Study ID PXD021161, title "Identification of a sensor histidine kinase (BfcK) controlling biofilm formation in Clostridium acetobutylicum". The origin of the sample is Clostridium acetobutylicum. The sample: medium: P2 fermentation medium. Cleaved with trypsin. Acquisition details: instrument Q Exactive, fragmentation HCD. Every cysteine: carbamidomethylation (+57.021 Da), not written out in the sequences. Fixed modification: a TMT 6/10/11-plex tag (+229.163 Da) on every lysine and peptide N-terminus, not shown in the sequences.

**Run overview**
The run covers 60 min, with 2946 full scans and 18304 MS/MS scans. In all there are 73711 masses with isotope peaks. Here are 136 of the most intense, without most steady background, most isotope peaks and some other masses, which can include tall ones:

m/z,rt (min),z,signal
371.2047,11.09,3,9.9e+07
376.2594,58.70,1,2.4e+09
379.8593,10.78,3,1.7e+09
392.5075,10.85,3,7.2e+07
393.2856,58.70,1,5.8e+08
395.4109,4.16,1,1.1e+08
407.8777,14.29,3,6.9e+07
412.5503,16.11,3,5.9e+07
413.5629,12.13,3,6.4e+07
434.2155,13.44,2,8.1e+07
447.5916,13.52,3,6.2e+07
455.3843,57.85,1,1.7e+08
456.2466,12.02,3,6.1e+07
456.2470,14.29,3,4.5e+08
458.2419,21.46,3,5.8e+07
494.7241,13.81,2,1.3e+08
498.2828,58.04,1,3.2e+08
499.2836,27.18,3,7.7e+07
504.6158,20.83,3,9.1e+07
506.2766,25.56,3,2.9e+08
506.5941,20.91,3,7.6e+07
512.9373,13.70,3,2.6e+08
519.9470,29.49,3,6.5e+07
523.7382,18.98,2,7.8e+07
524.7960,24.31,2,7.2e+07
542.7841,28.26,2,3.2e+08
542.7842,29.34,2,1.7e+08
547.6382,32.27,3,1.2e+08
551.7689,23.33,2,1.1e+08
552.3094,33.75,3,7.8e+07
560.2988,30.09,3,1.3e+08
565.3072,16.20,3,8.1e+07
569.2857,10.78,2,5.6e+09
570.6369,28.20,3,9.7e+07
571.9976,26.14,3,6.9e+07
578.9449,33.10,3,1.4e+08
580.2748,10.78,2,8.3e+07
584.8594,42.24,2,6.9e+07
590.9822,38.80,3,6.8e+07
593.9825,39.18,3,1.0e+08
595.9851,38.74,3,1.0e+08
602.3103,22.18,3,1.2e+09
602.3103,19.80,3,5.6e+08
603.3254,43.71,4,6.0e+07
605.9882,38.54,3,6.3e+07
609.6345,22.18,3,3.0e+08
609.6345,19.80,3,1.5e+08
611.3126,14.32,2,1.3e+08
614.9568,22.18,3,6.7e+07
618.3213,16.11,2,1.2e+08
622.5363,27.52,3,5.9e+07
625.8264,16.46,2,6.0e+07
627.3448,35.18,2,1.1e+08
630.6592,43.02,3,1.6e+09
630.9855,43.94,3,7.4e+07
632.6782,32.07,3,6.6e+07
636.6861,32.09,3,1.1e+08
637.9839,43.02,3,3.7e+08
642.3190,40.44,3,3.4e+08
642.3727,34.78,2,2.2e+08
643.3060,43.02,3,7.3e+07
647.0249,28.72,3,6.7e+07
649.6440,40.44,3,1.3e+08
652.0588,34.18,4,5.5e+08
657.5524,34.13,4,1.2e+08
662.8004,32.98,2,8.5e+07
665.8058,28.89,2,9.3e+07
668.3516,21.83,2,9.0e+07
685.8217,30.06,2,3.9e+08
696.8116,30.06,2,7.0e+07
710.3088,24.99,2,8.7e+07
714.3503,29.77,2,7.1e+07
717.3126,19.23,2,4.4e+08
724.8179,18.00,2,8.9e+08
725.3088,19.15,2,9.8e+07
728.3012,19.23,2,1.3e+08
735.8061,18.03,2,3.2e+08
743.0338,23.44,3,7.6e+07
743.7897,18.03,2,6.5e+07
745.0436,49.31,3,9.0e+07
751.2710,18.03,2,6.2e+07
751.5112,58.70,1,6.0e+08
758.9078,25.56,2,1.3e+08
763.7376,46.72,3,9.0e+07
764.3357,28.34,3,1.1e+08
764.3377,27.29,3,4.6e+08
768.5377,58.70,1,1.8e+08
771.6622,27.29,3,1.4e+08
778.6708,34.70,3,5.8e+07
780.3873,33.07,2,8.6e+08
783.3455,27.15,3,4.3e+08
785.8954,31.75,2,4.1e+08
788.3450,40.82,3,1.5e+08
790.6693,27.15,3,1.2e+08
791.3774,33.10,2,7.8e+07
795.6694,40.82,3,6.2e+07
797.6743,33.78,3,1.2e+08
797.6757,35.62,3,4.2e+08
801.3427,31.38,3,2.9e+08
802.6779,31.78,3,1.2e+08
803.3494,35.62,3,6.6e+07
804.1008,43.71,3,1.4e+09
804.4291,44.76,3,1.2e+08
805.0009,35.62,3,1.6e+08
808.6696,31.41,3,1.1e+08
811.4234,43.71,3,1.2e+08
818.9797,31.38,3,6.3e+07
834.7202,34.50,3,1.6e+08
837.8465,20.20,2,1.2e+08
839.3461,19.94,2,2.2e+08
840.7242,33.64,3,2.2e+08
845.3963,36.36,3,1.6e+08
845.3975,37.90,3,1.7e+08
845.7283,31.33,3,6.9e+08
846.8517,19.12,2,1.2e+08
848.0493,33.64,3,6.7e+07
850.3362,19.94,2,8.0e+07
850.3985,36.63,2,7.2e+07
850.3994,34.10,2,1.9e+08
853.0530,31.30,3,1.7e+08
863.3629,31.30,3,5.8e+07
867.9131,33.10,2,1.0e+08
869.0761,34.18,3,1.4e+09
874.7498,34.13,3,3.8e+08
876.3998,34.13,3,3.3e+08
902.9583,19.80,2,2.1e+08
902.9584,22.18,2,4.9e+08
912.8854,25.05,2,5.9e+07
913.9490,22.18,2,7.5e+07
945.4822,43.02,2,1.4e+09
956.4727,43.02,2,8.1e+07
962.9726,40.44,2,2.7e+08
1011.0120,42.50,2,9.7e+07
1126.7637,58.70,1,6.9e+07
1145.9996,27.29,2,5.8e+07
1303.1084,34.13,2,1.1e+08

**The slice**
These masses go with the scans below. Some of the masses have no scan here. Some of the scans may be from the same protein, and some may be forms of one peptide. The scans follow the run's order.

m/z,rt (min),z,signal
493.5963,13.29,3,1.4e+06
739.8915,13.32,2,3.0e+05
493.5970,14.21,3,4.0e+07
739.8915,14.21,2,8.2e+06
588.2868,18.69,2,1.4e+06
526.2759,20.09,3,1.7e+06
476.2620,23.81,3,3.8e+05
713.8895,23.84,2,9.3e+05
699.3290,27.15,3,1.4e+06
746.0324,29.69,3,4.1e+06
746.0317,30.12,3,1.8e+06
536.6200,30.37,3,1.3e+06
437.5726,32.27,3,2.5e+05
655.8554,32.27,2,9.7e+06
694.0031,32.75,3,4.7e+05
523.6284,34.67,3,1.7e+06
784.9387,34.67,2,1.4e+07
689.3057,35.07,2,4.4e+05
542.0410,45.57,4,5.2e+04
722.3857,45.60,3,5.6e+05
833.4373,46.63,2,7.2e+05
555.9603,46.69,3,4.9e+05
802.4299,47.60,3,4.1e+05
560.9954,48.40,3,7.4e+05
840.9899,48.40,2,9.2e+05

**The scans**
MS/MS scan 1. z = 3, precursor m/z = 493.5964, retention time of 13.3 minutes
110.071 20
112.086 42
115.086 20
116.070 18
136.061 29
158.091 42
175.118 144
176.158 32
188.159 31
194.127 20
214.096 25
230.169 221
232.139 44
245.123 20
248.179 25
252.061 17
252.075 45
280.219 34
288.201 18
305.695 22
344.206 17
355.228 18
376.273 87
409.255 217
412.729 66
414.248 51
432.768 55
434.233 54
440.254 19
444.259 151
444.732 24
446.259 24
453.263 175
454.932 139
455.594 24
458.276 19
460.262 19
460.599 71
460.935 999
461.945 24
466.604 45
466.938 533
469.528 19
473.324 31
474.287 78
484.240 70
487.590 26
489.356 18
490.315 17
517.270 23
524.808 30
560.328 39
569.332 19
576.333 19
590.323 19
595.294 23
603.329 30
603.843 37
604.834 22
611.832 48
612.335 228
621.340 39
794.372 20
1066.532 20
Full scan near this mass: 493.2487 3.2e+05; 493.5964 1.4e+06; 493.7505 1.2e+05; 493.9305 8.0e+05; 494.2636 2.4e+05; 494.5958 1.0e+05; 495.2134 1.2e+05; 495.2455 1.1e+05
First choice: KYNT(+79.97)TASR
Conf.: 95%
Explained peaks: 175.118 (y(1)), 434.233 (y(4)), 432.768 (b(3)^2), 158.091 (y(1)-17), 245.123 (y(2)-17), 517.270 (y(5)-98), 794.372 (y(7)-98), 474.287 (b(4)-98^2), 524.808 (b(5)-98^2), 560.328 (b(6)-98^2), 603.843 (b(7)-98^2), 460.935 (precursor-98^3), 487.590 (precursor-18^3), 112.086 (imm(R-17)), 230.169 (intact tag)

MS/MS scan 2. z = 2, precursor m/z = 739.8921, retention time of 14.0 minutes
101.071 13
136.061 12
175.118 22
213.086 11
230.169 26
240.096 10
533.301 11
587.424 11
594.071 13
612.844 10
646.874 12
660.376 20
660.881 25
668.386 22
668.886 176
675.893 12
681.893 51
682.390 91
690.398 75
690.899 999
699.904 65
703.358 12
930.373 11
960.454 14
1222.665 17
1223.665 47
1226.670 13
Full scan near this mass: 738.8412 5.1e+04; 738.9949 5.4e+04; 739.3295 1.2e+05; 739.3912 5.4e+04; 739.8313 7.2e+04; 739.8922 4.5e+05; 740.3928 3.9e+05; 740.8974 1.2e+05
First choice: KY(+79.97)NTTASR
Conf.: 40%
Close rivals: KYNTT(+79.97)ASR, 15%; KYNTTAS(+79.97)R, 15%; KYNT(+79.97)TASR, 15%
The peaks do not settle the modification site.
Explained peaks for the leading candidate: 175.118 (y(1)), 587.424 (b(1)), 690.899 (precursor-98^2), 230.169 (intact tag)

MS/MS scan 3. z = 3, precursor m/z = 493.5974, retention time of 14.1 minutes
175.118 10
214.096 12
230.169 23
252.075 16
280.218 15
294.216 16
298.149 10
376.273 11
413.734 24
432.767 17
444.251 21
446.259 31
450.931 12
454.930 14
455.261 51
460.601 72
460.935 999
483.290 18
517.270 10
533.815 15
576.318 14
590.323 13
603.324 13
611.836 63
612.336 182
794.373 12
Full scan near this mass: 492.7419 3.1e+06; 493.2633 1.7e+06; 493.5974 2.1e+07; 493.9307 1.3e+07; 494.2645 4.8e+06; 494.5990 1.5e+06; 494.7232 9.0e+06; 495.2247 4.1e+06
First choice: KYNTTAS(+79.97)R
Conf.: 90%
Close rivals: KYNTT(+79.97)ASR, 5%
The peaks do not settle the modification site.
Explained peaks for the leading candidate: 175.118 (y(1)), 294.216 (b(1)^2), 432.767 (b(3)^2), 483.290 (b(4)^2), 533.815 (b(5)^2), 517.270 (y(5)-98), 794.373 (y(7)-98), 460.935 (precursor-98^3), 230.169 (intact tag)

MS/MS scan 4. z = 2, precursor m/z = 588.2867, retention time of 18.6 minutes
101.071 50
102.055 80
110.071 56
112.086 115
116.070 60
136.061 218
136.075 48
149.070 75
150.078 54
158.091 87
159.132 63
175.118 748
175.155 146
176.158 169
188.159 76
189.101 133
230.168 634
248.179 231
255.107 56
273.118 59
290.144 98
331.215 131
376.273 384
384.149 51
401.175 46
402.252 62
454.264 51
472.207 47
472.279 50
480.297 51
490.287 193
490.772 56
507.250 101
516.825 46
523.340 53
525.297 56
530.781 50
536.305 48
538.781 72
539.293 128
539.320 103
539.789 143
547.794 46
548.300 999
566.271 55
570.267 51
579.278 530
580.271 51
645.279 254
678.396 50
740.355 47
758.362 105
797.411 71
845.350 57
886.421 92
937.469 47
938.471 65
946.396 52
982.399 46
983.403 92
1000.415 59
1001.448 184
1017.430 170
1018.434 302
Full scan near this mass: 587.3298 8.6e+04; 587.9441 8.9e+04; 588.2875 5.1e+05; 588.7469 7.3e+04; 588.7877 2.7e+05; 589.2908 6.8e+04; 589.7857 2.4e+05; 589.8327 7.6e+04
First choice: TAY(+79.97)LQDR
Conf.: 99%
Explained peaks: 175.118 (y(1)), 290.144 (y(2)), 845.350 (y(6)), 331.215 (b(1)), 402.252 (b(2)), 645.279 (b(3)), 758.362 (b(4)), 886.421 (b(5)), 1001.448 (b(6)), 158.091 (y(1)-17), 273.118 (y(2)-17), 401.175 (y(3)-17), 740.355 (b(4)-18), 539.293 (precursor-98^2), 579.278 (precursor-18^2), 101.071 (imm(Q)), 112.086 (imm(R-17)), 136.075 (imm(Y)), 230.168 (intact tag)

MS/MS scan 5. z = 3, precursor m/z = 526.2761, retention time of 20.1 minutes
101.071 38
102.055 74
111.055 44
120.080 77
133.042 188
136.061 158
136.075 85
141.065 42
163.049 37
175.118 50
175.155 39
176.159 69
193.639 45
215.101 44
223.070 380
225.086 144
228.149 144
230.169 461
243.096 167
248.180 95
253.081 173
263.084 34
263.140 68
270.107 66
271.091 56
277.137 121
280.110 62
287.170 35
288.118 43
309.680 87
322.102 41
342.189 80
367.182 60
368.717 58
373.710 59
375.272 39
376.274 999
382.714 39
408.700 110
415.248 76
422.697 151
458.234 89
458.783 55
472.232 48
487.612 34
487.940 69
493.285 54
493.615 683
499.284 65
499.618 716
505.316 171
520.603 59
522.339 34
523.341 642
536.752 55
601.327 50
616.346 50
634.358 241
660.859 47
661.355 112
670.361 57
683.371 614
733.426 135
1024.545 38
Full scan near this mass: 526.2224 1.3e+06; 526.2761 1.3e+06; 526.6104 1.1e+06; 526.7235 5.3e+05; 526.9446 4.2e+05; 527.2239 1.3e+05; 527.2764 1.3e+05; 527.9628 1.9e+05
First choice: RS(+79.97)YQVEEK
Conf.: 99%
Explained peaks: 376.274 (y(1)), 505.316 (y(2)), 634.358 (y(3)), 733.426 (y(4)), 1024.545 (y(6)), 342.189 (y(6)^3), 193.639 (b(1)^2), 277.137 (b(2)^2), 422.697 (b(4)^2), 472.232 (b(5)^2), 536.752 (b(6)^2), 616.346 (y(3)-18), 228.149 (b(2)-98^2), 309.680 (b(3)-98^2), 373.710 (b(4)-98^2), 493.615 (precursor-98^3), 520.603 (precursor-17^3), 101.071 (imm(Q)), 102.055 (imm(E)), 136.075 (imm(Y)), 230.169 (intact tag)

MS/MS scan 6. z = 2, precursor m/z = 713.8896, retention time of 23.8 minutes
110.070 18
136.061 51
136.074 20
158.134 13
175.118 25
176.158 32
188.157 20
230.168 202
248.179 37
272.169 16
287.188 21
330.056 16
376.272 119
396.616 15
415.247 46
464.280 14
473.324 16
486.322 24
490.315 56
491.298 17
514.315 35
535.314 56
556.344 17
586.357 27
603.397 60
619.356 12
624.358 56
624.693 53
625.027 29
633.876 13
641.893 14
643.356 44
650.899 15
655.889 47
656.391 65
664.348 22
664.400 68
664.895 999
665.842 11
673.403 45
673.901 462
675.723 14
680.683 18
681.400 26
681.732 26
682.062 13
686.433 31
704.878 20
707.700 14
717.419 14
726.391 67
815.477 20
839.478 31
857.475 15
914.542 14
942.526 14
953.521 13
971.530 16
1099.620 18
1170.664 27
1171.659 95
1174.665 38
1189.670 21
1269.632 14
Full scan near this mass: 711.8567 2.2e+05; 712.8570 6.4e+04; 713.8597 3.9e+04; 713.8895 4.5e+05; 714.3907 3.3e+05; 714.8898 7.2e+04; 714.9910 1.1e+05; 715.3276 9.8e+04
First choice: GQVET(+79.97)INK
Conf.: 99%
Explained peaks: 376.272 (y(1)), 490.315 (y(2)), 603.397 (y(3)), 287.188 (b(1)), 415.247 (b(2)), 514.315 (b(3)), 643.356 (b(4)), 686.433 (y(4)-98), 815.477 (y(5)-98), 914.542 (y(6)-98), 726.391 (b(5)-98), 839.478 (b(6)-98), 953.521 (b(7)-98), 486.322 (a(3)), 664.895 (precursor-98^2), 704.878 (precursor-18^2), 230.168 (intact tag)

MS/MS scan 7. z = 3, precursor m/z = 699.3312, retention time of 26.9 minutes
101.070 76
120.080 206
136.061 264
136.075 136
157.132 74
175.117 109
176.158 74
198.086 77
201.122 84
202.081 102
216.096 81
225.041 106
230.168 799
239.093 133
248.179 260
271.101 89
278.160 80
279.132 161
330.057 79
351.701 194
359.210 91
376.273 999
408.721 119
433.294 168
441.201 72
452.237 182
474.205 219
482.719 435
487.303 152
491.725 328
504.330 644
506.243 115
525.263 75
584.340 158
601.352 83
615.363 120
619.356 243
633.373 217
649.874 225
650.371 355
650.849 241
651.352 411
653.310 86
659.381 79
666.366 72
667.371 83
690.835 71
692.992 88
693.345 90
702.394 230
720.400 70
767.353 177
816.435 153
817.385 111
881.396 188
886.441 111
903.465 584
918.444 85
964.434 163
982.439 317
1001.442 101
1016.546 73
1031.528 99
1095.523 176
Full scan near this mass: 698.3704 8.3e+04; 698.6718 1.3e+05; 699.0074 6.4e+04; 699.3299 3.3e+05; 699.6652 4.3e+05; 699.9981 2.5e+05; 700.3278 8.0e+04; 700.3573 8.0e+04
First choice: EM(+15.99)FNNTISNS(+79.97)EQK
Conf.: 98%
Explained peaks: 376.273 (y(1)), 504.330 (y(2)), 633.373 (y(3)), 1001.442 (y(6)), 359.210 (b(1)), 506.243 (b(2)), 653.310 (b(3)), 767.353 (b(4)), 881.396 (b(5)), 982.439 (b(6)), 1095.523 (b(7)), 487.303 (y(2)-17), 615.363 (y(3)-18), 702.394 (y(4)-98), 351.701 (y(4)-98^2), 816.435 (y(5)-98), 408.721 (y(5)-98^2), 903.465 (y(6)-98), 452.237 (y(6)-98^2), 1016.546 (y(7)-98), 918.444 (b(6)-64), 964.434 (b(6)-18), 1031.528 (b(7)-64), 198.086 (int. NT-18), 201.122 (int. IS), 202.081 (int. SN), 216.096 (int. NT), 101.070 (imm(Q)), 120.080 (imm(F)), 230.168 (intact tag)

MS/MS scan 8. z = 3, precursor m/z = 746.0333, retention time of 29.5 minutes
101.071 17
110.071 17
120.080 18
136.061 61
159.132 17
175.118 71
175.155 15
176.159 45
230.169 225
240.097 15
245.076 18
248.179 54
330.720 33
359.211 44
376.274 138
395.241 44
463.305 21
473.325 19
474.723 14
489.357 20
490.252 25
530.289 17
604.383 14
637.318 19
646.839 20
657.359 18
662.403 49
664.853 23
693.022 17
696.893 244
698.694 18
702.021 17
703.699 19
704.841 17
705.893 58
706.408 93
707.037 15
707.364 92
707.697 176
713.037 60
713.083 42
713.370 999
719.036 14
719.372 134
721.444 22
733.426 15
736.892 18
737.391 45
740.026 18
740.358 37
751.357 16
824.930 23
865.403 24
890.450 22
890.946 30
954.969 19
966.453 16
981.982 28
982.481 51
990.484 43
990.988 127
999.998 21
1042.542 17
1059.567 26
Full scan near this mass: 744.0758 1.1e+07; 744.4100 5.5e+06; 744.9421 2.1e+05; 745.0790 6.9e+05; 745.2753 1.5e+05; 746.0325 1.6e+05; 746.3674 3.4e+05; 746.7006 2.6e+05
First choice: EMFNNTISNS(+79.97)EQKR
Conf.: 65%
Close rivals: EMFNNTIS(+79.97)NSEQKR, 35%
The peaks do not settle the modification site.
Explained peaks for the leading candidate: 175.118 (y(1)), 330.720 (y(3)^2), 395.241 (y(4)^2), 359.211 (b(1)), 490.252 (b(2)), 637.318 (b(3)), 751.357 (b(4)), 865.403 (b(5)), 966.453 (b(6)), 1059.567 (y(7)-98), 530.289 (y(7)-98^2), 824.930 (y(12)-98^2), 890.450 (y(13)-98^2), 713.370 (precursor-98^3), 740.026 (precursor-18^3), 740.358 (precursor-17^3), 101.071 (imm(Q)), 120.080 (imm(F)), 230.169 (intact tag), 890.946 (y(13)-98^2 isotope)

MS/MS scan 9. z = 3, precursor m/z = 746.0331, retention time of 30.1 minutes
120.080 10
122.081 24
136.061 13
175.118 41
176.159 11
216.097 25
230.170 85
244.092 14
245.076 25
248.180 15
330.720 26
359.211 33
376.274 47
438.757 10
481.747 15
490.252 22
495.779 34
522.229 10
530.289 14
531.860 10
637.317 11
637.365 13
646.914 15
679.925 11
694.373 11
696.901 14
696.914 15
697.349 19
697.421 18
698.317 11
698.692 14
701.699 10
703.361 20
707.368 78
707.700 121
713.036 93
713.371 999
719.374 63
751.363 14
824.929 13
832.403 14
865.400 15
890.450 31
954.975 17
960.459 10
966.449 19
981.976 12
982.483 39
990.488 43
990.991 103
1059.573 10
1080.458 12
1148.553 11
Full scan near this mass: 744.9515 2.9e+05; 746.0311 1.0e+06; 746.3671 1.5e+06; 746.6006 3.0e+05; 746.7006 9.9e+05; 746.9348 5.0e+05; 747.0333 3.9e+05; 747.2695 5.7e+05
First choice: EMFNNTIS(+79.97)NSEQKR
Conf.: 95%
Explained peaks: 175.118 (y(1)), 330.720 (y(3)^2), 438.757 (y(5)^2), 495.779 (y(6)^2), 359.211 (b(1)), 490.252 (b(2)), 637.317 (b(3)), 751.363 (b(4)), 865.400 (b(5)), 966.449 (b(6)), 1059.573 (y(7)-98), 530.289 (y(7)-98^2), 694.373 (y(10)-98^2), 824.929 (y(12)-98^2), 890.450 (y(13)-98^2), 1148.553 (b(8)-98), 713.371 (precursor-98^3), 216.097 (int. NT), 120.080 (imm(F)), 230.170 (intact tag)

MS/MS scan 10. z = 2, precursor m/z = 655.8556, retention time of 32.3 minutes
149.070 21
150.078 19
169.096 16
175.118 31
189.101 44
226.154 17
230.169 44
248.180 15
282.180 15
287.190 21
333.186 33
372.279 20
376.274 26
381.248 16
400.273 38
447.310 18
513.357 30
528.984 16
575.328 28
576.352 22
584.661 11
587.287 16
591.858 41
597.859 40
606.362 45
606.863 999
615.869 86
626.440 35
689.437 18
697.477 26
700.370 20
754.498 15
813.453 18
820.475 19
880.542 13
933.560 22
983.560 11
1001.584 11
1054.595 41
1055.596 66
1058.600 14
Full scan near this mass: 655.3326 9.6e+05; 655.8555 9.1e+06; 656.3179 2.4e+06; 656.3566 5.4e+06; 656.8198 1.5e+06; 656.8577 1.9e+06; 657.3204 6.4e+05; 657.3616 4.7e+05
First choice: GIILAGGS(+79.97)GTR
Conf.: 98%
Explained peaks: 175.118 (y(1)), 333.186 (y(3)), 287.190 (b(1)), 400.273 (b(2)), 513.357 (b(3)), 626.440 (b(4)), 697.477 (b(5)), 754.498 (b(6)), 587.287 (y(7)-98), 700.370 (y(8)-98), 813.453 (y(9)-98), 880.542 (b(8)-98), 372.279 (a(2)), 606.863 (precursor-98^2), 230.169 (intact tag)

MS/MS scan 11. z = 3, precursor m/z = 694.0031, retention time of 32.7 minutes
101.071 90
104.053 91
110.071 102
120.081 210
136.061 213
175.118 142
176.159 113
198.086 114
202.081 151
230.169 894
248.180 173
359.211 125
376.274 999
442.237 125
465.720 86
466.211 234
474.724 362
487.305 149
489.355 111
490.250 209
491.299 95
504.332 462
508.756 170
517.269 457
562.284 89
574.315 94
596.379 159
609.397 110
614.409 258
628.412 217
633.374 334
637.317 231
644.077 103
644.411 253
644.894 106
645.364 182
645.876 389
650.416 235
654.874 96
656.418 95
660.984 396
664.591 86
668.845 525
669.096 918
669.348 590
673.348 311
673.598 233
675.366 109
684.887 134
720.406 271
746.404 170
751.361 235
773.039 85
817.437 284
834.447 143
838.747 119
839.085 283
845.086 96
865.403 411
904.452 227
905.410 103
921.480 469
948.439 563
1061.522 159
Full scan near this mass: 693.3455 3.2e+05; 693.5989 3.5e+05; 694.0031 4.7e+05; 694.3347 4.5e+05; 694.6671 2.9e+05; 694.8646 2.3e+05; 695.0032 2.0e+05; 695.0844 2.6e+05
Against scan 7, this peptide measures about 15.98 Da lighter. Recurring here: scan 7's b(1), y(1), y(2) and y(3). Shifted by that mass: scan 7's b(2) to 490.250, b(3) to 637.317, b(4) to 751.361, b(5) to 865.403.
First choice: EMFNNT(+79.97)ISNSEQK
Conf.: 90%
Explained peaks: 376.274 (y(1)), 504.332 (y(2)), 633.374 (y(3)), 720.406 (y(4)), 834.447 (y(5)), 921.480 (y(6)), 359.211 (b(1)), 490.250 (b(2)), 637.317 (b(3)), 751.361 (b(4)), 865.403 (b(5)), 487.305 (y(2)-17), 904.452 (y(6)-17), 673.348 (y(10)-98^2), 948.439 (b(6)-98), 1061.522 (b(7)-98), 101.071 (imm(Q)), 104.053 (imm(M)), 120.081 (imm(F)), 230.169 (intact tag)

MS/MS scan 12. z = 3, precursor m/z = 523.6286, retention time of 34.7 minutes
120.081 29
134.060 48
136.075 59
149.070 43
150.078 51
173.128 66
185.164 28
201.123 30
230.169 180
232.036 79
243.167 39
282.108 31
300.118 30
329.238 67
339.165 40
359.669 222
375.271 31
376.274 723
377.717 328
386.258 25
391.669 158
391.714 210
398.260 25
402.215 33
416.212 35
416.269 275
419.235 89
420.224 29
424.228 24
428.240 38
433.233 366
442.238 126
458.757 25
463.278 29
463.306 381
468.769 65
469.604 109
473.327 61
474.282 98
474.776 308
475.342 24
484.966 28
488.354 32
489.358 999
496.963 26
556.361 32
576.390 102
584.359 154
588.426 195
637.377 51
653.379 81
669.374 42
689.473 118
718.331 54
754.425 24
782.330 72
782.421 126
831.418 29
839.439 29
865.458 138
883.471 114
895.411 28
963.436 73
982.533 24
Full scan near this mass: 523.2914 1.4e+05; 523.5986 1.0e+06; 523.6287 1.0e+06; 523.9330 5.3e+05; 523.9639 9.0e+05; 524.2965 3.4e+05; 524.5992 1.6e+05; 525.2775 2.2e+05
First choice: VSPAS(+79.97)ETVLK
Conf.: 99%
Explained peaks: 376.274 (y(1)), 489.358 (y(2)), 588.426 (y(3)), 689.473 (y(4)), 329.238 (b(1)), 416.269 (b(2)), 584.359 (b(4)), 398.260 (b(2)-18), 653.379 (b(5)-98), 782.421 (b(6)-98), 883.471 (b(7)-98), 963.436 (b(7)-18), 982.533 (b(8)-98), 556.361 (a(4)), 173.128 (int. TV-28), 201.123 (int. TV), 230.169 (intact tag)

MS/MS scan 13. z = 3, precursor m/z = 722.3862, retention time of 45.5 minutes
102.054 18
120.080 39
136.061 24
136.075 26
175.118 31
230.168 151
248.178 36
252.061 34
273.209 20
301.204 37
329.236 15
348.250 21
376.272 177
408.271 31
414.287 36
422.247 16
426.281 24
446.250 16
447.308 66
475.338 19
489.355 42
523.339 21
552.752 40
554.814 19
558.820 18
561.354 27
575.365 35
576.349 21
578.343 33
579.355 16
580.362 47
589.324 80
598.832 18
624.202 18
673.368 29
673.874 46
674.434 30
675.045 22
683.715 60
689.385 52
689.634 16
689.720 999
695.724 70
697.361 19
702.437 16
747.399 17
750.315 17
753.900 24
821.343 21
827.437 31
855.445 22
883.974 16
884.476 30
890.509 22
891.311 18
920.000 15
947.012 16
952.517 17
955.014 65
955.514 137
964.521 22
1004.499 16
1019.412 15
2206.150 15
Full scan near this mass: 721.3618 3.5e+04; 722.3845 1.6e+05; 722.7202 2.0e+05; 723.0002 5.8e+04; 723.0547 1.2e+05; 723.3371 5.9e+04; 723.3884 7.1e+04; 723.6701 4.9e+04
First choice: AIFITDS(+79.97)RFTEQAK
Conf.: 95%
Explained peaks: 376.272 (y(1)), 447.308 (y(2)), 575.365 (y(3)), 952.517 (y(6)), 554.814 (y(7)^2), 301.204 (b(1)), 414.287 (b(2)), 561.354 (b(3)), 674.434 (b(4)), 890.509 (b(6)), 589.324 (y(8)-98^2), 697.361 (y(10)-98^2), 753.900 (y(11)-98^2), 827.437 (y(12)-98^2), 883.974 (y(13)-98^2), 273.209 (a(1)), 689.720 (precursor-98^3), 102.054 (imm(E)), 120.080 (imm(F)), 230.168 (intact tag), 884.476 (y(13)-98^2 isotope)

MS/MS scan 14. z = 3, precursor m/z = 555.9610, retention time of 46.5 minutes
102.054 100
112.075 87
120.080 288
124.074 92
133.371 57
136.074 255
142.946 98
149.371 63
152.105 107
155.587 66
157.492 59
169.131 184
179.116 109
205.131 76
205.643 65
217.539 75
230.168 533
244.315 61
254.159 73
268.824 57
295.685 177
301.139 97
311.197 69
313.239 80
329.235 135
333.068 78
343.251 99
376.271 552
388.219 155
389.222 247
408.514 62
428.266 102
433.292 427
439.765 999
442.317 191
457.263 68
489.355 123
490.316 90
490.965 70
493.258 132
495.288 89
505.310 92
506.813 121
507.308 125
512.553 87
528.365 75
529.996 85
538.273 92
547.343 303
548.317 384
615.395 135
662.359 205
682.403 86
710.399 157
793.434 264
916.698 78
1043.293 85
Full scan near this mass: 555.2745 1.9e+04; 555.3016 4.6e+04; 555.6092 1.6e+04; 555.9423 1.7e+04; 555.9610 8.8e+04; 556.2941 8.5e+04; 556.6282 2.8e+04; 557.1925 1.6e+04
First choice: LFGYT(+79.97)INN(+0.98)GK
Conf.: 65%
Explained peaks: 376.271 (y(1)), 433.292 (y(2)), 548.317 (y(3)), 662.359 (y(4)), 343.251 (b(1)), 490.316 (b(2)), 547.343 (b(3)), 710.399 (b(4)), 793.434 (b(5)-98), 682.403 (a(4)), 120.080 (imm(F)), 136.074 (imm(Y)), 230.168 (intact tag)

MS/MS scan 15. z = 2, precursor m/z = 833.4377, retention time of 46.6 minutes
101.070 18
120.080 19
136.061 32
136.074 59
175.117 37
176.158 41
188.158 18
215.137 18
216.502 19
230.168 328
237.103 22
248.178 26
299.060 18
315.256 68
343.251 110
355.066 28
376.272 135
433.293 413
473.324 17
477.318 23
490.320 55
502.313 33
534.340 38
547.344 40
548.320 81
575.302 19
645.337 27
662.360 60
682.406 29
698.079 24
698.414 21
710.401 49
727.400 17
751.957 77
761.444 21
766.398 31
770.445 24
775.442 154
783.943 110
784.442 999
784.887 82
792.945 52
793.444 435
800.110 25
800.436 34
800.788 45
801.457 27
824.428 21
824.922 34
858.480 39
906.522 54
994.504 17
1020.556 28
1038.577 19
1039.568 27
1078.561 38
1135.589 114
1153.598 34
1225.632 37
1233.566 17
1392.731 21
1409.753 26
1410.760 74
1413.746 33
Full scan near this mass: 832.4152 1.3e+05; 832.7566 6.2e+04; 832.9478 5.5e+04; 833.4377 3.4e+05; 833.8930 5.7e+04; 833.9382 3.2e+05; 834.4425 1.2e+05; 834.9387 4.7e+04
First choice: LFGYT(+79.97)INN(+0.98)GK
Conf.: 90%
Explained peaks: 376.272 (y(1)), 433.293 (y(2)), 548.320 (y(3)), 662.360 (y(4)), 775.442 (y(5)), 343.251 (b(1)), 490.320 (b(2)), 547.344 (b(3)), 710.401 (b(4)), 1233.566 (b(8)), 645.337 (y(4)-17), 858.480 (y(6)-98), 1078.561 (y(8)-98), 1225.632 (y(9)-98), 793.444 (b(5)-98), 906.522 (b(6)-98), 1020.556 (b(7)-98), 1135.589 (b(8)-98), 315.256 (a(1)), 682.406 (a(4)), 784.442 (precursor-98^2), 824.428 (precursor-18^2), 824.922 (precursor-17^2), 120.080 (imm(F)), 136.074 (imm(Y)), 230.168 (intact tag)

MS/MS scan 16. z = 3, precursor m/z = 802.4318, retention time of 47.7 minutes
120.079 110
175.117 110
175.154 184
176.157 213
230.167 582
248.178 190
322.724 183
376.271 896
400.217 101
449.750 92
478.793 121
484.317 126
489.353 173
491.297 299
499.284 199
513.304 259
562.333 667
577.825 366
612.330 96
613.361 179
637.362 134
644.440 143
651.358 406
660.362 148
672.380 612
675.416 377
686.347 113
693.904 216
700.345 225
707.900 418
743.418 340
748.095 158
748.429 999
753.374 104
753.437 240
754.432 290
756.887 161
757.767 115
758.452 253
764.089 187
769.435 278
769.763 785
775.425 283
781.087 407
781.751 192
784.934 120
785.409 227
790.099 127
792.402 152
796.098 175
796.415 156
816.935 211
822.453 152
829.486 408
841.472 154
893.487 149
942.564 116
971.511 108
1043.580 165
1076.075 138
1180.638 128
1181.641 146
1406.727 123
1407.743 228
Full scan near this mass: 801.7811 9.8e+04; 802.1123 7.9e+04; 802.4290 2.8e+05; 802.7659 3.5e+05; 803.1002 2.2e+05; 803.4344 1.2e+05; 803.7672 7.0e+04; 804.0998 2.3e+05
First choice: GKPTNS(+79.97)EFIAM(+15.99)IADK
Conf.: 95%
Close rivals: GKPT(+79.97)NSEFIAM(+15.99)IADK, 5%
The peaks do not settle the modification site.
Explained peaks for the leading candidate: 376.271 (y(1)), 491.297 (y(2)), 562.333 (y(3)), 675.416 (y(4)), 822.453 (y(5)), 893.487 (y(6)), 644.440 (b(2)), 322.724 (b(2)^2), 478.793 (b(5)^2), 700.345 (b(8)^2), 756.887 (b(9)^2), 792.402 (b(10)^2), 758.452 (y(5)-64), 829.486 (y(6)-64), 942.564 (y(7)-64), 513.304 (b(6)-98^2), 577.825 (b(7)-98^2), 651.358 (b(8)-98^2), 707.900 (b(9)-98^2), 743.418 (b(10)-98^2), 816.935 (b(11)-98^2), 769.763 (precursor-98^3), 781.087 (precursor-64^3), 796.415 (precursor-18^3), 120.079 (imm(F)), 230.167 (intact tag)

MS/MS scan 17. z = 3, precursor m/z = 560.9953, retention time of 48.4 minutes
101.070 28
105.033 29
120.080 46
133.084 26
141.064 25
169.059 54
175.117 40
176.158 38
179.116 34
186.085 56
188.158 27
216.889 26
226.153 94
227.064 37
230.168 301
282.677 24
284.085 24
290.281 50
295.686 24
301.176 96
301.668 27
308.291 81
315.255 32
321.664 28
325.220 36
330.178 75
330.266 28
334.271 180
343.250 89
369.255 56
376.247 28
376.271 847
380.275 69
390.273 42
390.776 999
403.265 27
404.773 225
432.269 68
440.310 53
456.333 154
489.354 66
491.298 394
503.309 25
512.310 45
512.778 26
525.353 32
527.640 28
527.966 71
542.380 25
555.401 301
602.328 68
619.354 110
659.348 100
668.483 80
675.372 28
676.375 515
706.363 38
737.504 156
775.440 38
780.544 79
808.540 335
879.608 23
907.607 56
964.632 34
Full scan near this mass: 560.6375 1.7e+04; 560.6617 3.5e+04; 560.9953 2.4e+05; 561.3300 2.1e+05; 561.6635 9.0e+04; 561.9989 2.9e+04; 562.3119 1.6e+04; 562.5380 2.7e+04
First choice: IIVLS(+79.97)AVGQDK
Conf.: 99%
Explained peaks: 376.271 (y(1)), 491.298 (y(2)), 619.354 (y(3)), 676.375 (y(4)), 775.440 (y(5)), 343.250 (b(1)), 456.333 (b(2)), 555.401 (b(3)), 668.483 (b(4)), 602.328 (y(3)-17), 301.176 (y(3)-18^2), 301.668 (y(3)-17^2), 659.348 (y(4)-17), 330.178 (y(4)-17^2), 737.504 (b(5)-98), 808.540 (b(6)-98), 907.607 (b(7)-98), 964.632 (b(8)-98), 315.255 (a(1)), 186.085 (int. GQ), 101.070 (imm(Q)), 230.168 (intact tag)

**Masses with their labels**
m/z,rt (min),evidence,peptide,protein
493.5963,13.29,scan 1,KYNT(+79.97)TASR,spo0A
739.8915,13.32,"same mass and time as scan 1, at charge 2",KYNT(+79.97)TASR,spo0A
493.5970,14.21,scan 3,KYNTTAS(+79.97)R (site uncertain),spo0A
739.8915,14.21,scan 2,KY(+79.97)NTTASR (site uncertain),spo0A
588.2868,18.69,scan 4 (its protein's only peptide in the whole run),TAY(+79.97)LQDR,bdhB (rests on one peptide)
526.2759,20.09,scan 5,RS(+79.97)YQVEEK,spo0A
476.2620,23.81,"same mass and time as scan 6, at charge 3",GQVET(+79.97)INK,spo0A
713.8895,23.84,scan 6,GQVET(+79.97)INK,spo0A
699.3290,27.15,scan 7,EM(+15.99)FNNTISNS(+79.97)EQK,spo0A
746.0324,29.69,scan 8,EMFNNTISNS(+79.97)EQKR (site uncertain),spo0A
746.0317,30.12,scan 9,EMFNNTIS(+79.97)NSEQKR,spo0A
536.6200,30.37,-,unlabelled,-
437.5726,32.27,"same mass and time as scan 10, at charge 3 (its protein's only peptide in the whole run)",GIILAGGS(+79.97)GTR,spsI (rests on one peptide)
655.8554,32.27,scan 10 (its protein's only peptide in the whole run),GIILAGGS(+79.97)GTR,spsI (rests on one peptide)
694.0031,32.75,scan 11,EMFNNT(+79.97)ISNSEQK,spo0A
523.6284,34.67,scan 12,VSPAS(+79.97)ETVLK,"Aminopeptidase P AMPP/PEPQ family enzyme, YQHT B.subtilis ortholog (Q97HB7)"
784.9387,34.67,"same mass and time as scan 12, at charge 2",VSPAS(+79.97)ETVLK,"Aminopeptidase P AMPP/PEPQ family enzyme, YQHT B.subtilis ortholog (Q97HB7)"
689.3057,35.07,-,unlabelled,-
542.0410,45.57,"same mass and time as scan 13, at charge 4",AIFITDS(+79.97)RFTEQAK,"Aminopeptidase P AMPP/PEPQ family enzyme, YQHT B.subtilis ortholog (Q97HB7)"
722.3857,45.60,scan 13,AIFITDS(+79.97)RFTEQAK,"Aminopeptidase P AMPP/PEPQ family enzyme, YQHT B.subtilis ortholog (Q97HB7)"
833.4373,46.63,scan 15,LFGYT(+79.97)INN(+0.98)GK,spo0A
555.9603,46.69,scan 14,LFGYT(+79.97)INN(+0.98)GK (uncertain),"spo0A, if the peptide is right"
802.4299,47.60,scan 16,GKPTNS(+79.97)EFIAM(+15.99)IADK (site uncertain),spo0A
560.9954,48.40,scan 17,IIVLS(+79.97)AVGQDK,spo0A
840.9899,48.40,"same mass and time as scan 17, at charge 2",IIVLS(+79.97)AVGQDK,spo0A

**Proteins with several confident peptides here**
- Scans 1, 2, 3, 5, 6, 7, 8, 9, 11, 15, 16 and 17: 8 peptides of Stage 0 sporulation protein A homolog (spo0A, P58253). These scans cover residues 84-94, 123-143, 218-225 and 241-273 of its 281 residues. Scan 14 may belong here too.
- Scans 12 and 13: 2 peptides of Aminopeptidase P AMPP/PEPQ family enzyme, YQHT B.subtilis ortholog (CA_C2095, Q97HB7). These scans cover residues 49-62 and 302-311 of its 356 residues.